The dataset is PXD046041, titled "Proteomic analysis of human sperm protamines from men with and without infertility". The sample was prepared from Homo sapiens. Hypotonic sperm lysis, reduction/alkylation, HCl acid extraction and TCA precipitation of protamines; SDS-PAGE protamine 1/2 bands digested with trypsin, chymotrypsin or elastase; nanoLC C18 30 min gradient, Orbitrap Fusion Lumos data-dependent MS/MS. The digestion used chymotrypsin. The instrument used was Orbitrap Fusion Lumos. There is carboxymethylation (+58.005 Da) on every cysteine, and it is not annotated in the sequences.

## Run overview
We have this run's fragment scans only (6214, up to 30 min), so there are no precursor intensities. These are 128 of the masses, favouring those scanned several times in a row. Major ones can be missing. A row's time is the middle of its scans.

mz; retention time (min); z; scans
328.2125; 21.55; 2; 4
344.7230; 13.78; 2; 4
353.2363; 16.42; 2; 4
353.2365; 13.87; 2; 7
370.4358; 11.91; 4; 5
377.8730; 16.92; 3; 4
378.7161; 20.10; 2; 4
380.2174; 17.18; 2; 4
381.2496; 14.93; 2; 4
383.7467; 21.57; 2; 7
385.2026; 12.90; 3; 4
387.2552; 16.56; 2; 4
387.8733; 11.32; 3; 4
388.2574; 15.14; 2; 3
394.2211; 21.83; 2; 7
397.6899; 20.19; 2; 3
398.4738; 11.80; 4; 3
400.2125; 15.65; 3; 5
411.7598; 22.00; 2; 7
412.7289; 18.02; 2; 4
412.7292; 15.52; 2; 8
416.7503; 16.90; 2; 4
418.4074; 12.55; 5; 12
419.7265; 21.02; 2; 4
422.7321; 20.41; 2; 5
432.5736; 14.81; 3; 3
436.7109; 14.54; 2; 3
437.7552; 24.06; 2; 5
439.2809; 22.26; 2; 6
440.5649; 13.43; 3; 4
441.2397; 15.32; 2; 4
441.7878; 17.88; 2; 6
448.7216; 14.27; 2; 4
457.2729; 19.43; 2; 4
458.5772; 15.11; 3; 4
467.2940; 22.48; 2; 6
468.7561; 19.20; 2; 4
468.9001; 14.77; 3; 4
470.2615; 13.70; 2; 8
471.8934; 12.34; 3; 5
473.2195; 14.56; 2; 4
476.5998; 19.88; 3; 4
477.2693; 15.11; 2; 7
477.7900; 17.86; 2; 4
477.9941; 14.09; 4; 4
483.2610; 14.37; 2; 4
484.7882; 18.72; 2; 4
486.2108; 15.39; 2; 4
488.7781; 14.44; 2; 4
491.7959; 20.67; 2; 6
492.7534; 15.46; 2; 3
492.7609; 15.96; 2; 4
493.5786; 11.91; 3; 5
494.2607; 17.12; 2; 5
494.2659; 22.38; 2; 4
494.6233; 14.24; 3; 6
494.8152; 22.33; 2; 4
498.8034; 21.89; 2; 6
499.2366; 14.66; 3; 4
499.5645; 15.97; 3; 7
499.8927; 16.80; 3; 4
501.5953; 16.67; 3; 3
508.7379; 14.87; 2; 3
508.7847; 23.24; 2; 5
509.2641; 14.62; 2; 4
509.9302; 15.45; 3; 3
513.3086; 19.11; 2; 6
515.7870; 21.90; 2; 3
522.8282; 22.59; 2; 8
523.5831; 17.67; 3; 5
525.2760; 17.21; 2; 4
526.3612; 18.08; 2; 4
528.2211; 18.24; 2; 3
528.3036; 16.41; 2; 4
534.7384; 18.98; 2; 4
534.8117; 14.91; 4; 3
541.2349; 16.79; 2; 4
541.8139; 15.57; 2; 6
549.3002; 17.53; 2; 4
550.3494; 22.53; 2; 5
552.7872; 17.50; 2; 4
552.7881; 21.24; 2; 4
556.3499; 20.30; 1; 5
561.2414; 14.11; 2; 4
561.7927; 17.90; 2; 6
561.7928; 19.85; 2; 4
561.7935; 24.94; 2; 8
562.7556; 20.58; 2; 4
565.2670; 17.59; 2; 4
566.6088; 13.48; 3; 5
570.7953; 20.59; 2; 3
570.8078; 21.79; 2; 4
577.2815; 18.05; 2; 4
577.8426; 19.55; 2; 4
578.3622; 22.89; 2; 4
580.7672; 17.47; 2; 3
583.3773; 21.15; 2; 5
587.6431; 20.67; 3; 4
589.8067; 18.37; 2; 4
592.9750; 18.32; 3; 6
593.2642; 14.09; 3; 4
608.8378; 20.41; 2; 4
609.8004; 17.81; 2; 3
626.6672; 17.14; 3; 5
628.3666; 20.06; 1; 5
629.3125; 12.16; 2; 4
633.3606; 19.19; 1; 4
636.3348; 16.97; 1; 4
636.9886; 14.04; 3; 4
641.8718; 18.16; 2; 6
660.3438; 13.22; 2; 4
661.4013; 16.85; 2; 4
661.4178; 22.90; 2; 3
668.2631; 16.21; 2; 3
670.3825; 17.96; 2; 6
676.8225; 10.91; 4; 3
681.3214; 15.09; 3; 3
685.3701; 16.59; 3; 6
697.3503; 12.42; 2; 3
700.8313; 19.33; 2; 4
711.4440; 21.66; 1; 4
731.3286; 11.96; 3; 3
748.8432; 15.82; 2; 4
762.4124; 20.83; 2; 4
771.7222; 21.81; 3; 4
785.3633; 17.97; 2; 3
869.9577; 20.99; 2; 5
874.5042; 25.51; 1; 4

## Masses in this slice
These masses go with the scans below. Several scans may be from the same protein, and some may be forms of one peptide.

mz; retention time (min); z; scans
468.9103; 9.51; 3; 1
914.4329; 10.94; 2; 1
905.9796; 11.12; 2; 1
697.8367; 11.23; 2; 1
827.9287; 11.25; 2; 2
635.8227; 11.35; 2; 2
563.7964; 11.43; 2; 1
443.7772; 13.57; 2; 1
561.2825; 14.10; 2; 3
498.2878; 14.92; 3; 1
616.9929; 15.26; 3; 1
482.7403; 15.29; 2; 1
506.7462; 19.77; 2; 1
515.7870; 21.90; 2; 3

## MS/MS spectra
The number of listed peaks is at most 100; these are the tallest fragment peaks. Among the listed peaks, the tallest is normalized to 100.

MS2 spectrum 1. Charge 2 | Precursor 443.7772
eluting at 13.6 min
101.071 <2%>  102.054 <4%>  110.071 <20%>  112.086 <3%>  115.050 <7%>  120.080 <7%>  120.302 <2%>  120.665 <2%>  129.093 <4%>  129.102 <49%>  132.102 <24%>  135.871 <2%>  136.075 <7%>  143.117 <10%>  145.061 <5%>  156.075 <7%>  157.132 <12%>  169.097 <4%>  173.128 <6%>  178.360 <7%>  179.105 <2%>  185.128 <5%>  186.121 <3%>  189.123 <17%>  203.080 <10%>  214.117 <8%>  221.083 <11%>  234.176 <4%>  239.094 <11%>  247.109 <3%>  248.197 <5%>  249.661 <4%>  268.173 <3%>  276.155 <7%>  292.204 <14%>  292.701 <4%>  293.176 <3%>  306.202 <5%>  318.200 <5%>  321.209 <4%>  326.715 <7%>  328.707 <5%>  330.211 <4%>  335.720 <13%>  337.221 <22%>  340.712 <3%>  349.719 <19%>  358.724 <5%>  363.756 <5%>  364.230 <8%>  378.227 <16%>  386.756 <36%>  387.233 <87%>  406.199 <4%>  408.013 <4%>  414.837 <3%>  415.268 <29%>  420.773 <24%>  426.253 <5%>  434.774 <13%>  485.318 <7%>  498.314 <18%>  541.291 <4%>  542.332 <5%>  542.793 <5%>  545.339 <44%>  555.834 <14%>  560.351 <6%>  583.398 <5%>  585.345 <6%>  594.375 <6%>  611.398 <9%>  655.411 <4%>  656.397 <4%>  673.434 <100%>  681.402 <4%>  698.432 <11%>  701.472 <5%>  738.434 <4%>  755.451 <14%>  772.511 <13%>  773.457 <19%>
Peptide candidates:
- GGVKRISGL, probability 99%
Ions assigned: R-NH3 immonium at 112.09 | b_2 at 115.05 | y_1 at 132.10 | internal SG at 145.06 | a_3 at 186.12 | y_2 at 189.12 | b_3 at 214.12 | b_5++ at 249.66 | y_3 at 276.16 | b_6++ at 306.20 | y_6-NH3++ at 328.71 | y_6++ at 337.22 | b_7-H2O++ at 340.71 | b_7++ at 349.72 | b_8++ at 378.23 | y_7++ at 386.76 | y_8++ at 415.27 | prec-H2O++ at 434.77 | internal KRIS at 485.32 | b_5 at 498.31 | y_5 at 545.34 | a_6 at 583.40 | b_6-NH3 at 594.38 | b_6 at 611.40 | y_6 at 673.43 | b_7-NH3 at 681.40 | b_7 at 698.43 | b_8 at 755.45

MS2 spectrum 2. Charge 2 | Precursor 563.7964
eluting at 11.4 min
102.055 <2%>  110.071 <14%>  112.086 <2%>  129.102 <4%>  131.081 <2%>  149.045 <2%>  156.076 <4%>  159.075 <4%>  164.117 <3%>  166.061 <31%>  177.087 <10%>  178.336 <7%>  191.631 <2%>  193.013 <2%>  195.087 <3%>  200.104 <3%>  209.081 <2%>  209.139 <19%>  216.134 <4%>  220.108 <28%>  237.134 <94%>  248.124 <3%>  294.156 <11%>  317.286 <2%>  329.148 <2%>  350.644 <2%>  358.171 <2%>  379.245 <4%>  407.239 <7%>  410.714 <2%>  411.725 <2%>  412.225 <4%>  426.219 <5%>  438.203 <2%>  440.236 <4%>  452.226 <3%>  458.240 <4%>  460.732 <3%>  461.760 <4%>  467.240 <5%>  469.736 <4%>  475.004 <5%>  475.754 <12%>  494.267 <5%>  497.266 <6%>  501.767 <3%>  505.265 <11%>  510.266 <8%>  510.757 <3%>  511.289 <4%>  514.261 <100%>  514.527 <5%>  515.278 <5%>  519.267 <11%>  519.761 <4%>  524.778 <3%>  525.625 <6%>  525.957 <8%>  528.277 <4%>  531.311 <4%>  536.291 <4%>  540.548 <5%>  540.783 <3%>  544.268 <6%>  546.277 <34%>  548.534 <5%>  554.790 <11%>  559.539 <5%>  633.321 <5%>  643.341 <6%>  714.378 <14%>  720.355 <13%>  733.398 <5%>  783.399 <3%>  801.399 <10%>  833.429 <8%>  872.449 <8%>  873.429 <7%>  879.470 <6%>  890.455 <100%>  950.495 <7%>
Peptide candidates:
- VHGLSKEQASA, probability 99%
Ions assigned: E immonium at 102.06 | H immonium at 110.07 | y_2-H2O at 159.08 | y_2 at 177.09 | internal HG at 195.09 | internal QA at 200.10 | a_2 at 209.14 | internal SK at 216.13 | b_2 at 237.13 | y_3 at 248.12 | b_3 at 294.16 | y_4-H2O at 358.17 | a_4 at 379.25 | b_4 at 407.24 | b_8++ at 440.24 | b_9-NH3++ at 467.24 | b_9++ at 475.75 | b_5 at 494.27 | b_10-H2O++ at 510.27 | b_10-NH3++ at 510.76 | y_10++ at 514.26 | b_10++ at 519.27 | prec-H2O++ at 554.79 | y_6 at 633.32 | y_7 at 720.36 | b_7-H2O at 733.40 | y_8 at 833.43 | y_9-H2O at 872.45 | y_9-NH3 at 873.43 | b_8 at 879.47 | y_9 at 890.46 | b_9 at 950.50

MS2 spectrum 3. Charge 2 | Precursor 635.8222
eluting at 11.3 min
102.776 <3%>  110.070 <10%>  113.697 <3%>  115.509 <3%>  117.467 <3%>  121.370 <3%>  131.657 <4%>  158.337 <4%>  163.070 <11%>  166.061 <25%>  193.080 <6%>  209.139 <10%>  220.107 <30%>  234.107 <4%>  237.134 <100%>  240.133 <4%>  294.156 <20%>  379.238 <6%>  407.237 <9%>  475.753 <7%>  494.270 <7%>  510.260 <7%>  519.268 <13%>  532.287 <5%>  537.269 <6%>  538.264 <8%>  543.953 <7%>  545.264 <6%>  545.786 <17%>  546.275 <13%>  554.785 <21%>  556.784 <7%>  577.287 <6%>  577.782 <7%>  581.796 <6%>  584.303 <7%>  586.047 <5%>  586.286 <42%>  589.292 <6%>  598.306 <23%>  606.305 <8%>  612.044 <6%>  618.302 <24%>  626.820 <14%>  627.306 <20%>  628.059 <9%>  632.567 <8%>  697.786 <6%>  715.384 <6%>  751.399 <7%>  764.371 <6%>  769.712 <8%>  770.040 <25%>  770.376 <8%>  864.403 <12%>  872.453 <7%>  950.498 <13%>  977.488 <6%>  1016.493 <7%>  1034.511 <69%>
Compared with scan 2, this peptide measures about 144.05 Da heavier. Shared peaks include that scan's b_2, b_3, b_4, b_5, b_9, b_9++ and b_10++. Moved by the same mass, divided by the ion's charge: that scan's y_7 to 864.40 (y_9 here), y_8 to 977.49 (y_10 here), y_9 to 1034.51 (y_11 here), y_10++ to 586.29 (y_12++ here).
Peptide candidates:
- VHGLSKEQASASG, probability 99%
Ions assigned: H immonium at 110.07 | y_2 at 163.07 | a_2 at 209.14 | y_3 at 234.11 | b_2 at 237.13 | b_3 at 294.16 | b_4 at 407.24 | b_9++ at 475.75 | b_5 at 494.27 | b_10-H2O++ at 510.26 | b_10++ at 519.27 | b_11-H2O++ at 545.79 | b_11-NH3++ at 546.28 | b_11++ at 554.79 | y_12-H2O++ at 577.29 | y_12-NH3++ at 577.78 | y_12++ at 586.29 | b_12-H2O++ at 589.29 | b_12++ at 598.31 | prec-H2O++ at 626.82 | prec-NH3++ at 627.31 | b_7 at 751.40 | y_9 at 864.40 | b_9 at 950.50 | y_10 at 977.49 | y_11-H2O at 1016.49 | y_11 at 1034.51

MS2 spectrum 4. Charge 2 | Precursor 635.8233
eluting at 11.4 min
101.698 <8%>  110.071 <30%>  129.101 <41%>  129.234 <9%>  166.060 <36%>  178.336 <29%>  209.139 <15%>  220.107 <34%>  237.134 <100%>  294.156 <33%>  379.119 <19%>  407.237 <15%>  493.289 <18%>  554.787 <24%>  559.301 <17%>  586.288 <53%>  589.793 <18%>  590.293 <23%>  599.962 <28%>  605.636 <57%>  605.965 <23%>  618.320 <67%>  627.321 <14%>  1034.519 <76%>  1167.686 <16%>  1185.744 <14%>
Same precursor as scan 3 and at about the same time. Recurring here: that scan's b_2, b_3, b_4, b_11++, y_11 and y_12++.
Peptide candidates:
- VHGLSKEQASASG, probability 90%
Ions assigned: H immonium at 110.07 | a_2 at 209.14 | b_2 at 237.13 | b_3 at 294.16 | b_4 at 407.24 | b_11++ at 554.79 | y_12++ at 586.29 | b_12-NH3++ at 589.79 | b_12-NH3++ M+1 at 590.29 | prec-NH3++ at 627.32 | y_11 at 1034.52

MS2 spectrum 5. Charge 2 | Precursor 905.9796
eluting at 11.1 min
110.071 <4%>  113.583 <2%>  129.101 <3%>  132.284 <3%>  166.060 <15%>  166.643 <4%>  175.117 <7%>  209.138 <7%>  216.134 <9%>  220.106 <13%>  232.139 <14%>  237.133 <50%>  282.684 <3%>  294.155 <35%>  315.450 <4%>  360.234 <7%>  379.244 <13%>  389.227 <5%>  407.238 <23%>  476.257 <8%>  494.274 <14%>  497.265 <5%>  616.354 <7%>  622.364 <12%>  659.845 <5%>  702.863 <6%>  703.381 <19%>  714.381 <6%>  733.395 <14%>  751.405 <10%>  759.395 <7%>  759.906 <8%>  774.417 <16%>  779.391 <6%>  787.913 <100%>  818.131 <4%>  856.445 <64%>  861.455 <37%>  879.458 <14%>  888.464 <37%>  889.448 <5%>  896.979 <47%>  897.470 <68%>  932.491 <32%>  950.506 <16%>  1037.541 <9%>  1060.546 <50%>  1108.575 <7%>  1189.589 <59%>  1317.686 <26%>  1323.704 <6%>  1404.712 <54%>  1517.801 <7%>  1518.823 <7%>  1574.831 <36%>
Compared with scan 4, this peptide measures about 540.31 Da heavier. Recurring here: scan 4's b_2, b_3 and b_4. Shifted by that mass, divided by the ion's charge: that scan's y_11 to 1574.83 (y_16 here), y_12++ to 856.45 (y_17++ here).
Peptide candidates:
- VHGLSKEQASASGAQKGR, probability 99%
Ions assigned: H immonium at 110.07 | y_1 at 175.12 | a_2 at 209.14 | internal SK at 216.13 | y_2 at 232.14 | b_2 at 237.13 | b_3 at 294.16 | y_3 at 360.23 | a_4 at 379.24 | b_4-H2O at 389.23 | b_4 at 407.24 | b_5-H2O at 476.26 | b_5 at 494.27 | y_6 at 616.35 | b_6 at 622.36 | y_14++ at 702.86 | y_7 at 703.38 | b_7-H2O at 733.40 | b_7 at 751.41 | y_15++ at 759.40 | y_8 at 774.42 | y_16-NH3++ at 779.39 | y_16++ at 787.91 | y_17++ at 856.45 | y_9 at 861.46 | b_8 at 879.46 | prec-H2O++ at 896.98 | prec-NH3++ at 897.47 | y_10 at 932.49 | b_9 at 950.51 | b_10 at 1037.54 | y_11 at 1060.55 | b_11 at 1108.58 | y_12 at 1189.59 | y_13 at 1317.69 | y_14 at 1404.71 | y_15 at 1517.80 | y_16 at 1574.83

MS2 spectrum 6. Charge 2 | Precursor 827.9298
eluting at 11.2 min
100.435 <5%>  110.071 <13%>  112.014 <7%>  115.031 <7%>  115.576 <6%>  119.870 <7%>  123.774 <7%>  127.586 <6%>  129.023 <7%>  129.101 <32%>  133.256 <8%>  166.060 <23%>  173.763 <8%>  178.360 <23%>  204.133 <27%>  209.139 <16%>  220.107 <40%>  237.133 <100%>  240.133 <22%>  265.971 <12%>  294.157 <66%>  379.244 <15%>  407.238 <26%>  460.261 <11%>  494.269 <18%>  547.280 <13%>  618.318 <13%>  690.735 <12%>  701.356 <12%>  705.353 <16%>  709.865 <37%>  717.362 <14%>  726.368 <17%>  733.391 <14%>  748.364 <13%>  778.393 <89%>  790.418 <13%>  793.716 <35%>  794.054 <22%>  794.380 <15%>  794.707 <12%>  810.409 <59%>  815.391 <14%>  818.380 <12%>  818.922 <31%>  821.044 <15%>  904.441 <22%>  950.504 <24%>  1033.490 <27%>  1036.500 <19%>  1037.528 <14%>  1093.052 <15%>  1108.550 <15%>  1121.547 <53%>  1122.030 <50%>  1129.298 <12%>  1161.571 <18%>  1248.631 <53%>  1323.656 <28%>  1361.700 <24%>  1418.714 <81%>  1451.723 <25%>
Against scan 5, the neutral mass is about 156.10 Da lighter. The peaks in common include scan 5's b_2, b_3, b_4, b_5, b_9 and b_10. Shifted by that mass: scan 5's y_3 to 204.13 (y_2 here), y_7 to 547.28 (y_6 here), y_8 to 618.32 (y_7 here), y_9 to 705.35 (y_8 here), y_11 to 904.44 (y_10 here).
Peptide candidates:
- VHGLSKEQASASGAQKG, probability 99%
Ions assigned: H immonium at 110.07 | y_2 at 204.13 | a_2 at 209.14 | b_2 at 237.13 | b_3 at 294.16 | a_4 at 379.24 | b_4 at 407.24 | b_5 at 494.27 | y_6 at 547.28 | y_7 at 618.32 | y_15-NH3++ at 701.36 | y_8 at 705.35 | y_15++ at 709.87 | b_15-H2O++ at 717.36 | b_15++ at 726.37 | b_7-H2O at 733.39 | y_16++ at 778.39 | b_16++ at 790.42 | prec-H2O++ at 818.92 | y_10 at 904.44 | b_9 at 950.50 | y_11 at 1033.49 | b_10 at 1037.53 | y_12 at 1161.57 | y_13 at 1248.63 | b_14 at 1323.66 | y_14 at 1361.70 | y_15 at 1418.71 | b_15 at 1451.72

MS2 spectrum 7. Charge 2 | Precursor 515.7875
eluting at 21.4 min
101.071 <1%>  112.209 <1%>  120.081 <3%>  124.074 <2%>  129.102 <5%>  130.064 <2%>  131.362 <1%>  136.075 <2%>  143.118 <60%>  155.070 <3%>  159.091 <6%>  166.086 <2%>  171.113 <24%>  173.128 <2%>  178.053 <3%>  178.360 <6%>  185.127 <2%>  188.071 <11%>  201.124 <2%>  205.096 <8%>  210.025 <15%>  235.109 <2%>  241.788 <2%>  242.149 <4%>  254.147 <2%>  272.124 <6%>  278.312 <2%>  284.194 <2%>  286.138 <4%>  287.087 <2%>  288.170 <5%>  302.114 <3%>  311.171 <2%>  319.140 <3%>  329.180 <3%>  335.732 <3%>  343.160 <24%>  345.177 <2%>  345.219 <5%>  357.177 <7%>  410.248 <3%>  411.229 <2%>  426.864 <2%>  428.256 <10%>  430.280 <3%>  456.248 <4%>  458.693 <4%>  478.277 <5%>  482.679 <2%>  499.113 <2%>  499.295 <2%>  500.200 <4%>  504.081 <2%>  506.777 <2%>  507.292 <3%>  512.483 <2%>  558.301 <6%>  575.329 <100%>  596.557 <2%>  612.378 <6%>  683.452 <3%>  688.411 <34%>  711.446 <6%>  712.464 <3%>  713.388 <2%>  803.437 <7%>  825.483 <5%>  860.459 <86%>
Peptide candidates:
- AVGDIPGVRF, probability 99%
Ions assigned: F immonium at 120.08 | a_2 at 143.12 | y_1 at 166.09 | b_2 at 171.11 | internal VGD at 272.12 | internal GDI at 286.14 | y_5++ at 288.17 | b_4 at 343.16 | internal PGVR at 410.25 | b_5 at 456.25 | y_4 at 478.28 | prec-H2O++ at 506.78 | y_5-NH3 at 558.30 | y_5 at 575.33 | y_6 at 688.41 | y_7 at 803.44 | y_8 at 860.46

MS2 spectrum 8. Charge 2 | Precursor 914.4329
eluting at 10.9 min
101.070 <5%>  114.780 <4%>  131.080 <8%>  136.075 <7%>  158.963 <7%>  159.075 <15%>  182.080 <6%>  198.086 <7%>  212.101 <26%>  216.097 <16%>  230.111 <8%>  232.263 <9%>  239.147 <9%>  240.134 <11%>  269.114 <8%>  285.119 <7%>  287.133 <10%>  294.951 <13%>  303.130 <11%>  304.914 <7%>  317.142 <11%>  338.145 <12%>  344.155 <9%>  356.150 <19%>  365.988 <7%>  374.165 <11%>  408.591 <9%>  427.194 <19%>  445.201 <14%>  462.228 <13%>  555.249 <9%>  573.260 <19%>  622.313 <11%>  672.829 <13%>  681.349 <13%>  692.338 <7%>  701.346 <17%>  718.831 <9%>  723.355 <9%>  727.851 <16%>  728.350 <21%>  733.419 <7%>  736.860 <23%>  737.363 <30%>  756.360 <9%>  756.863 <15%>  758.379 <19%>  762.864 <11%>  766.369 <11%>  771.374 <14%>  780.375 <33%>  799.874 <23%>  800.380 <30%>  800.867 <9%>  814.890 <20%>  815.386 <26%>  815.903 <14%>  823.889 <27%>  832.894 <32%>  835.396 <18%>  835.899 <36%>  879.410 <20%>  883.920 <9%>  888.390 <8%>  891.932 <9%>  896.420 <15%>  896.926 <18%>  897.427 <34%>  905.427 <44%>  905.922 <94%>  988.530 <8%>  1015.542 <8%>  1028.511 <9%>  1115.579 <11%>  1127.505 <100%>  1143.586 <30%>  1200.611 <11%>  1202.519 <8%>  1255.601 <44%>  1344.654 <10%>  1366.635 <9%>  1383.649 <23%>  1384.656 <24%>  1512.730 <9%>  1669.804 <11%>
Peptide candidates:
- ASASGAQKGRTQGGSQSSY, probability 99%
Ions assigned: Q immonium at 101.07 | a_2 at 131.08 | Y immonium at 136.08 | b_2 at 159.08 | y_1 at 182.08 | internal SQ-H2O at 198.09 | b_3-H2O at 212.10 | internal SQ at 216.10 | b_3 at 230.11 | y_2 at 269.11 | internal SQS-H2O at 285.12 | internal TQG at 287.13 | internal SQS at 303.13 | b_4 at 317.14 | internal SGAQ at 344.16 | y_3 at 356.15 | b_5 at 374.17 | b_6-H2O at 427.19 | b_6 at 445.20 | b_7-H2O at 555.25 | b_7 at 573.26 | b_15++ at 672.83 | y_13++ at 692.34 | b_8 at 701.35 | y_14-H2O++ at 718.83 | y_14++ at 727.85 | b_16-NH3++ at 728.35 | b_16++ at 736.86 | b_16++ M+1 at 737.36 | y_15++ at 756.36 | y_15++ M+1 at 756.86 | b_9 at 758.38 | b_17-H2O++ at 771.37 | b_17++ at 780.38 | y_16++ at 799.87 | y_16++ M+1 at 800.38 | b_18-H2O++ at 814.89 | b_18-NH3++ at 815.39 | b_18++ at 823.89 | y_17++ at 835.40 | prec-H2O++ at 905.43 | prec-NH3++ at 905.92 | b_11 at 1015.54 | a_12 at 1115.58 | y_11 at 1127.51 | b_12 at 1143.59 | b_13 at 1200.61 | y_12 at 1255.60 | b_15 at 1344.65 | y_13-NH3 at 1366.64 | y_13 at 1383.65 | y_13 M+1 at 1384.66 | y_17 at 1669.80

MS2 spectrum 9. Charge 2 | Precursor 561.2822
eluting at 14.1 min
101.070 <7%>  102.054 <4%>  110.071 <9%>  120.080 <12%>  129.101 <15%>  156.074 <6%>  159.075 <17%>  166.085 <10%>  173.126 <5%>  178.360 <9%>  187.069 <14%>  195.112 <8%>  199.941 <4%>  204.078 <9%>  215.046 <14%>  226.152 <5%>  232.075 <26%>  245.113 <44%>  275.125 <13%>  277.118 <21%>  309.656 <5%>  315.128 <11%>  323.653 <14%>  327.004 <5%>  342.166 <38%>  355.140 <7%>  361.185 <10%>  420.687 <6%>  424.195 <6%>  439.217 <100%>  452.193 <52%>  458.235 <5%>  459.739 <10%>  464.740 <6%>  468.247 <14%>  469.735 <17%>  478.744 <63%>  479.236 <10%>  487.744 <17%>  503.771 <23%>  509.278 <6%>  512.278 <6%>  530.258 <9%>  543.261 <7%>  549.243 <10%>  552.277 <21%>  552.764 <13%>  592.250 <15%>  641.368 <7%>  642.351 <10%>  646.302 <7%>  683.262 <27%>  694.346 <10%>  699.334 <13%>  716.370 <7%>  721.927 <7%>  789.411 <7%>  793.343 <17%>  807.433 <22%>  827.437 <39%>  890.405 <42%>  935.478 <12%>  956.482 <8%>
Peptide candidates:
- DAQLRDKEF, probability 98%
Ions assigned: Q immonium at 101.07 | E immonium at 102.05 | F immonium at 120.08 | a_2 at 159.08 | y_1 at 166.09 | b_2 at 187.07 | y_2-H2O at 277.12 | b_3 at 315.13 | y_7-NH3++ at 459.74 | y_7++ at 468.25 | b_8-H2O++ at 469.74 | b_8++ at 478.74 | y_8++ at 503.77 | prec-H2O++ at 552.28 | prec-NH3++ at 552.76 | y_5 at 694.35 | b_6 at 699.33 | y_6-H2O at 789.41 | y_6 at 807.43 | b_7 at 827.44 | y_7 at 935.48 | b_8 at 956.48

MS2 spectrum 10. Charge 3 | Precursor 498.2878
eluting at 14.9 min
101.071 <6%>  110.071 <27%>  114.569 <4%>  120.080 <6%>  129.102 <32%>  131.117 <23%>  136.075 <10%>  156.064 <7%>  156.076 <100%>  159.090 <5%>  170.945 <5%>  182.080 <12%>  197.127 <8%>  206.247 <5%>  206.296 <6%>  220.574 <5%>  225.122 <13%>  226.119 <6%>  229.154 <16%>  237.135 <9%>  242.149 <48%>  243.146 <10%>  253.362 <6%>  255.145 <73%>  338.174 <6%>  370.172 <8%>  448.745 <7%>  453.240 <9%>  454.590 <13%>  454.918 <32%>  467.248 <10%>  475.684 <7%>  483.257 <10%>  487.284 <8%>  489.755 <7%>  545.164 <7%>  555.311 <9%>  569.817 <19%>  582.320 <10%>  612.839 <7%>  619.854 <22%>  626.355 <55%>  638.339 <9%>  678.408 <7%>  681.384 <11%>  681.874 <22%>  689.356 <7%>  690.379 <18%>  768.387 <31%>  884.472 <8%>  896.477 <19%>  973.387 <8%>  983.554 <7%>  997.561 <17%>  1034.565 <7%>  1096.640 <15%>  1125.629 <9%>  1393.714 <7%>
Peptide candidates:
- IQINKKGEVIDVH, probability 99%
Ions assigned: Q immonium at 101.07 | H immonium at 110.07 | y_1 at 156.08 | b_2-NH3 at 225.12 | y_2-H2O at 237.14 | b_2 at 242.15 | internal NK at 243.15 | y_2 at 255.15 | y_3 at 370.17 | y_8++ at 448.75 | y_4 at 483.26 | y_10++ at 569.82 | y_5 at 582.32 | b_11++ at 619.85 | y_11++ at 626.36 | y_12-H2O++ at 681.38 | y_12-NH3++ at 681.87 | y_12++ at 690.38 | y_7 at 768.39 | y_8 at 896.48

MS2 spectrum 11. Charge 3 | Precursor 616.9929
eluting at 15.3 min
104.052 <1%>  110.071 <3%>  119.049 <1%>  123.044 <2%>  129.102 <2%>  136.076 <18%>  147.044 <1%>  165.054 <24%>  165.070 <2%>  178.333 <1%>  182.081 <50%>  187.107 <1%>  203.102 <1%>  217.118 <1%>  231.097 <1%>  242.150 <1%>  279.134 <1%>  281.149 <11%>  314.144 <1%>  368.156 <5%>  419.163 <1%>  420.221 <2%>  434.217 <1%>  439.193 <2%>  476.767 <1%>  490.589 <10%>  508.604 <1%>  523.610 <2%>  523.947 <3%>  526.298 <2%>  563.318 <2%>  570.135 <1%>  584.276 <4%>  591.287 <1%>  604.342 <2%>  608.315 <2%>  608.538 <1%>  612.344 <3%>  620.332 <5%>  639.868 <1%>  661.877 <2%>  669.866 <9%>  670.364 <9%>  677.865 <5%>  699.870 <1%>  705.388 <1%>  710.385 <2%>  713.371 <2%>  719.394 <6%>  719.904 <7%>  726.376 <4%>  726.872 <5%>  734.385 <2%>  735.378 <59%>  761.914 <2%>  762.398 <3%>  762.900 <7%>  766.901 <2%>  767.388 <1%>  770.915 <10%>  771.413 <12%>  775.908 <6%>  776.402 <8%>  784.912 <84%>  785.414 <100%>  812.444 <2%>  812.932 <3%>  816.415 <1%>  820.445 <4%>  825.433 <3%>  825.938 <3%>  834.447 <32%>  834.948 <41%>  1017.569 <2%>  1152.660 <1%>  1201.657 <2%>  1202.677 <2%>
Peptide candidates:
- TEHAKRKTVTAMDVVY, probability 99%
Ions assigned: M immonium at 104.05 | H immonium at 110.07 | Y immonium at 136.08 | y_1 at 182.08 | a_2 at 203.10 | b_2 at 231.10 | y_2 at 281.15 | b_3 at 368.16 | b_4 at 439.19 | b_8++ at 476.77 | b_9++ at 526.30 | b_11++ at 612.34 | b_12++ at 677.87 | b_13-H2O++ at 726.38 | b_13-NH3++ at 726.87 | b_13++ at 735.38 | b_14-H2O++ at 775.91 | b_14-NH3++ at 776.40 | b_14++ at 784.91 | b_14++ M+1 at 785.41 | b_15-H2O++ at 825.43 | b_15-NH3++ at 825.94 | b_15++ at 834.45 | b_15++ M+1 at 834.95

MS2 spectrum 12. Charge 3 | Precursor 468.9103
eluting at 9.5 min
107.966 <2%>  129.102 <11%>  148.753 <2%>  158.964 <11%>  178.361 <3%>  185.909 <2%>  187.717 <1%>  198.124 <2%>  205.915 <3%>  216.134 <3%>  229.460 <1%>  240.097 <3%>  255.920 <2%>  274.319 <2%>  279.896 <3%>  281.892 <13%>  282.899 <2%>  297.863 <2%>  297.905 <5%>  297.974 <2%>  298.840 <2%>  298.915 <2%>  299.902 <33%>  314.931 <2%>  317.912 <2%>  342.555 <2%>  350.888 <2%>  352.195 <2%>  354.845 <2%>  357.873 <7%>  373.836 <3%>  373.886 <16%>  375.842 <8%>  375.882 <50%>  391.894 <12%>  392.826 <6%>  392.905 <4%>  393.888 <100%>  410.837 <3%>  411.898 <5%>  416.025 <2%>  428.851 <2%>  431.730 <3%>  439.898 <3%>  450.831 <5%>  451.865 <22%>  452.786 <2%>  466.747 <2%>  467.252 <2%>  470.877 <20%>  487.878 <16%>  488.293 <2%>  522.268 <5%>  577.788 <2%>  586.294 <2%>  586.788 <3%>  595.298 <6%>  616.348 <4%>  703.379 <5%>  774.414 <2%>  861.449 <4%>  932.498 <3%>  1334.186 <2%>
Compared with scan 5, the neutral mass is about 406.24 Da lighter. The peaks in common include that scan's y_6, y_7, y_8, y_9 and y_10. Moved by the same mass: scan 5's b_6 to 216.13 (b_2 here).
Peptide candidates:
- SKEQASASGAQKGR, probability 90%
Ions assigned: b_2-H2O at 198.12 | b_2 at 216.13 | y_7++ at 352.20 | y_13+++ at 439.90 | y_10++ at 466.75 | y_10++ M+1 at 467.25 | y_4 at 488.29 | y_11-NH3++ at 522.27 | y_12-H2O++ at 586.29 | y_12-NH3++ at 586.79 | y_12++ at 595.30 | y_6 at 616.35 | y_7 at 703.38 | y_8 at 774.41 | y_9 at 861.45 | y_10 at 932.50

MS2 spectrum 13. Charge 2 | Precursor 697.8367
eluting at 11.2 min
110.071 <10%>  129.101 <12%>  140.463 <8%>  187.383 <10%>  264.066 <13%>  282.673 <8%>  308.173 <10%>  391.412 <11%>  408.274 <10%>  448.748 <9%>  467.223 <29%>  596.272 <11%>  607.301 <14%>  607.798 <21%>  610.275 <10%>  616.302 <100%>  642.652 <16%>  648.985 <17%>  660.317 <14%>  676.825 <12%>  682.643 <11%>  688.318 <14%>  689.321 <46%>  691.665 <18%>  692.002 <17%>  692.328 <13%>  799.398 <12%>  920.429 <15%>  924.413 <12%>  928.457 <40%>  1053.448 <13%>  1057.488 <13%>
Peptide candidates:
- GKREQAEEERY, probability 99%
Ions assigned: y_3 at 467.22 | y_4 at 596.27 | b_10++ at 607.30 | y_10-H2O++ at 660.32 | prec-NH3++ at 689.32 | b_7 at 799.40 | y_7 at 924.41 | b_8 at 928.46 | y_8 at 1053.45 | b_9 at 1057.49

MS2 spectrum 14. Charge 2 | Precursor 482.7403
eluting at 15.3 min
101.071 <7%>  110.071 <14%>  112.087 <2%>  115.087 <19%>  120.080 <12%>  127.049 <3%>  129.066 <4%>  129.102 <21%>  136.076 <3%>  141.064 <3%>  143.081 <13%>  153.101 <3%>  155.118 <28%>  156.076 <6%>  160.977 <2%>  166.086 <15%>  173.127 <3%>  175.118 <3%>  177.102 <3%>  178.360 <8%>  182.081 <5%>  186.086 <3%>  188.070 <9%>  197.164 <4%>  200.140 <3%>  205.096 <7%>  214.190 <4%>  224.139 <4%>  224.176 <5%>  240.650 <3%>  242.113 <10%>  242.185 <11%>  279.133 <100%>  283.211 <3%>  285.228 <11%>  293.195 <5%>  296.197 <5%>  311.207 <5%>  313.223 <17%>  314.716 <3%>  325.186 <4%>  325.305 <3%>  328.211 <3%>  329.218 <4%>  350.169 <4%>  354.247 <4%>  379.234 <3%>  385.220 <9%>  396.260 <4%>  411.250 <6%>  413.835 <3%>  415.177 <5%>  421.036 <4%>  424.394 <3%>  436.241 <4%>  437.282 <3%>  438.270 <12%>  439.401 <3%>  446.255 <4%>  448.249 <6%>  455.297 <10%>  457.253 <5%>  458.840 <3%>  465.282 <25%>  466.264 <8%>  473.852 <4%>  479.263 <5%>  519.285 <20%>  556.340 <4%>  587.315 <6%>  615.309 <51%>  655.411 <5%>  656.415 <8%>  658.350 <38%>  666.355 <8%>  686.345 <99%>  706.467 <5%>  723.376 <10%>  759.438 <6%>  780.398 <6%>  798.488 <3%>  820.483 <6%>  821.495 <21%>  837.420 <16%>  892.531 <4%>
Peptide candidates:
- RLDTEAPY, probability 95%
Ions assigned: R-NH3 immonium at 112.09 | Y immonium at 136.08 | y_1 at 182.08 | y_2 at 279.13 | y_3 at 350.17 | b_3 at 385.22 | a_5 at 587.32 | b_5 at 615.31 | a_6 at 658.35 | b_6 at 686.35

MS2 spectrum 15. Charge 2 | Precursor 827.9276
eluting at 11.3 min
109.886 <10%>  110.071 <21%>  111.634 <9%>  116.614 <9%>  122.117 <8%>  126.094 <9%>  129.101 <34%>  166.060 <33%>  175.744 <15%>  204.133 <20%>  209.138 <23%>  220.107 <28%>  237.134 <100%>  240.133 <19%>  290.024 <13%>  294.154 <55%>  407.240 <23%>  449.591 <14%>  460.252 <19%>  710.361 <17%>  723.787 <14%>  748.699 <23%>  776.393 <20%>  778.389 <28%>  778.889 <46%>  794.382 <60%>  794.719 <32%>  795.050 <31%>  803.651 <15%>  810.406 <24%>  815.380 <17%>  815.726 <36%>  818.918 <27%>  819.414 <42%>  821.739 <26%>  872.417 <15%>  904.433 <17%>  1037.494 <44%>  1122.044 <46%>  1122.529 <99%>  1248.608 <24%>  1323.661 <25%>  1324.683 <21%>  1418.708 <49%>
Same precursor as scan 6 and at about the same time. The peaks in common include that scan's b_3, b_4, b_14, y_2, y_10, y_13, y_15 and y_16++.
Peptide candidates:
- VHGLSKEQASASGAQKG, probability 99%
Ions assigned: H immonium at 110.07 | y_2 at 204.13 | a_2 at 209.14 | b_2 at 237.13 | b_3 at 294.15 | b_4 at 407.24 | y_5 at 460.25 | y_9 at 776.39 | y_16++ at 778.39 | y_16++ M+1 at 778.89 | prec-H2O++ at 818.92 | prec-NH3++ at 819.41 | y_10 at 904.43 | y_13 at 1248.61 | b_14 at 1323.66 | y_15 at 1418.71

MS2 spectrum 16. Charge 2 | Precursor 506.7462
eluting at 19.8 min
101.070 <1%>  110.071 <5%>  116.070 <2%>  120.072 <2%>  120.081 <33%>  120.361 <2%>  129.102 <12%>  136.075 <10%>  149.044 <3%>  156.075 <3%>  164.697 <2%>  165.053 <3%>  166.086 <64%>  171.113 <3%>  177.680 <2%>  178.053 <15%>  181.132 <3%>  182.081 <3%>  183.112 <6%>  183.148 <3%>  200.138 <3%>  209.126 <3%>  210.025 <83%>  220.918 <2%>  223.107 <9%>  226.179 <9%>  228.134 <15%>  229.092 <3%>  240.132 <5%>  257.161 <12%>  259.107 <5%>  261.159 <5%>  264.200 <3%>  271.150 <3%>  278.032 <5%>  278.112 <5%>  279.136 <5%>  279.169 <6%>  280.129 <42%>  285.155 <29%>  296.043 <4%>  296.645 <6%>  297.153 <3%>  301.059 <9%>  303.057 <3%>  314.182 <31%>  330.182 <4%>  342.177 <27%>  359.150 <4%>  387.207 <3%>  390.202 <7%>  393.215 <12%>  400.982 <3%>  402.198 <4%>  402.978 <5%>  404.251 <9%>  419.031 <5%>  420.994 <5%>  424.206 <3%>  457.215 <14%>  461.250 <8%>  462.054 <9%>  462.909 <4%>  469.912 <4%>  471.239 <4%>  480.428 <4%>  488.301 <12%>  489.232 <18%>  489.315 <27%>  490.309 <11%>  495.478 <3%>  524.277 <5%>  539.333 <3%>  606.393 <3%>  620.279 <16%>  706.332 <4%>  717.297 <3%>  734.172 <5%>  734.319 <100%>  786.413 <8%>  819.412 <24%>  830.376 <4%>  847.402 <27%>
Peptide candidates:
- NRGEYNIF, probability 99%
Ions assigned: F immonium at 120.08 | Y immonium at 136.08 | y_1 at 166.09 | y_2-H2O at 261.16 | b_2 at 271.15 | y_2 at 279.17 | b_6-NH3++ at 359.15 | y_3 at 393.22 | b_7++ at 424.21 | b_4 at 457.22 | b_5 at 620.28 | b_6-NH3 at 717.30 | b_6 at 734.32 | a_7 at 819.41 | b_7-NH3 at 830.38 | b_7 at 847.40

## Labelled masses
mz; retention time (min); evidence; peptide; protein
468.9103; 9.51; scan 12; SKEQASASGAQKGR; SEMG2
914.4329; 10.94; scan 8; ASASGAQKGRTQGGSQSSY; SEMG2
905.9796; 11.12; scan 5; VHGLSKEQASASGAQKGR; SEMG2
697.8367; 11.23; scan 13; GKREQAEEERY; ATP5IF1
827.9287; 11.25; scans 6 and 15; VHGLSKEQASASGAQKG; SEMG2
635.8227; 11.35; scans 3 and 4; VHGLSKEQASASG; SEMG2
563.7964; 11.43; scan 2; VHGLSKEQASA; SEMG2
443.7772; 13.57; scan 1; GGVKRISGL; H4C1
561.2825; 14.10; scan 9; DAQLRDKEF; SPMIP9
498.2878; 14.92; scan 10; IQINKKGEVIDVH; GARIN3
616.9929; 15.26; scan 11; TEHAKRKTVTAMDVVY; H4C1
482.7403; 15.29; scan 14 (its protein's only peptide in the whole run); RLDTEAPY; KPRP (or a close relative), a contaminant (rests on one peptide)
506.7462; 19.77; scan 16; NRGEYNIF; GARIN3
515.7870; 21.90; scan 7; AVGDIPGVRF; RPS23

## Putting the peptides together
- Scans 1 and 11: 2 peptides of Histone H4 (H4C1, P62805). These scans cover residues 42-50 and 74-89 of its 103 residues.
- Scans 2, 3, 4, 5, 6, 8, 12 and 15: 6 peptides of Semenogelin-2 (SEMG2, Q02383). These scans cover residues 168-194 of its 582 residues.
- Scans 10 and 16: 2 peptides of Golgi-associated RAB2 interactor protein 3 (GARIN3, Q8TC56). These scans cover residues 34-41 and 52-64 of its 605 residues.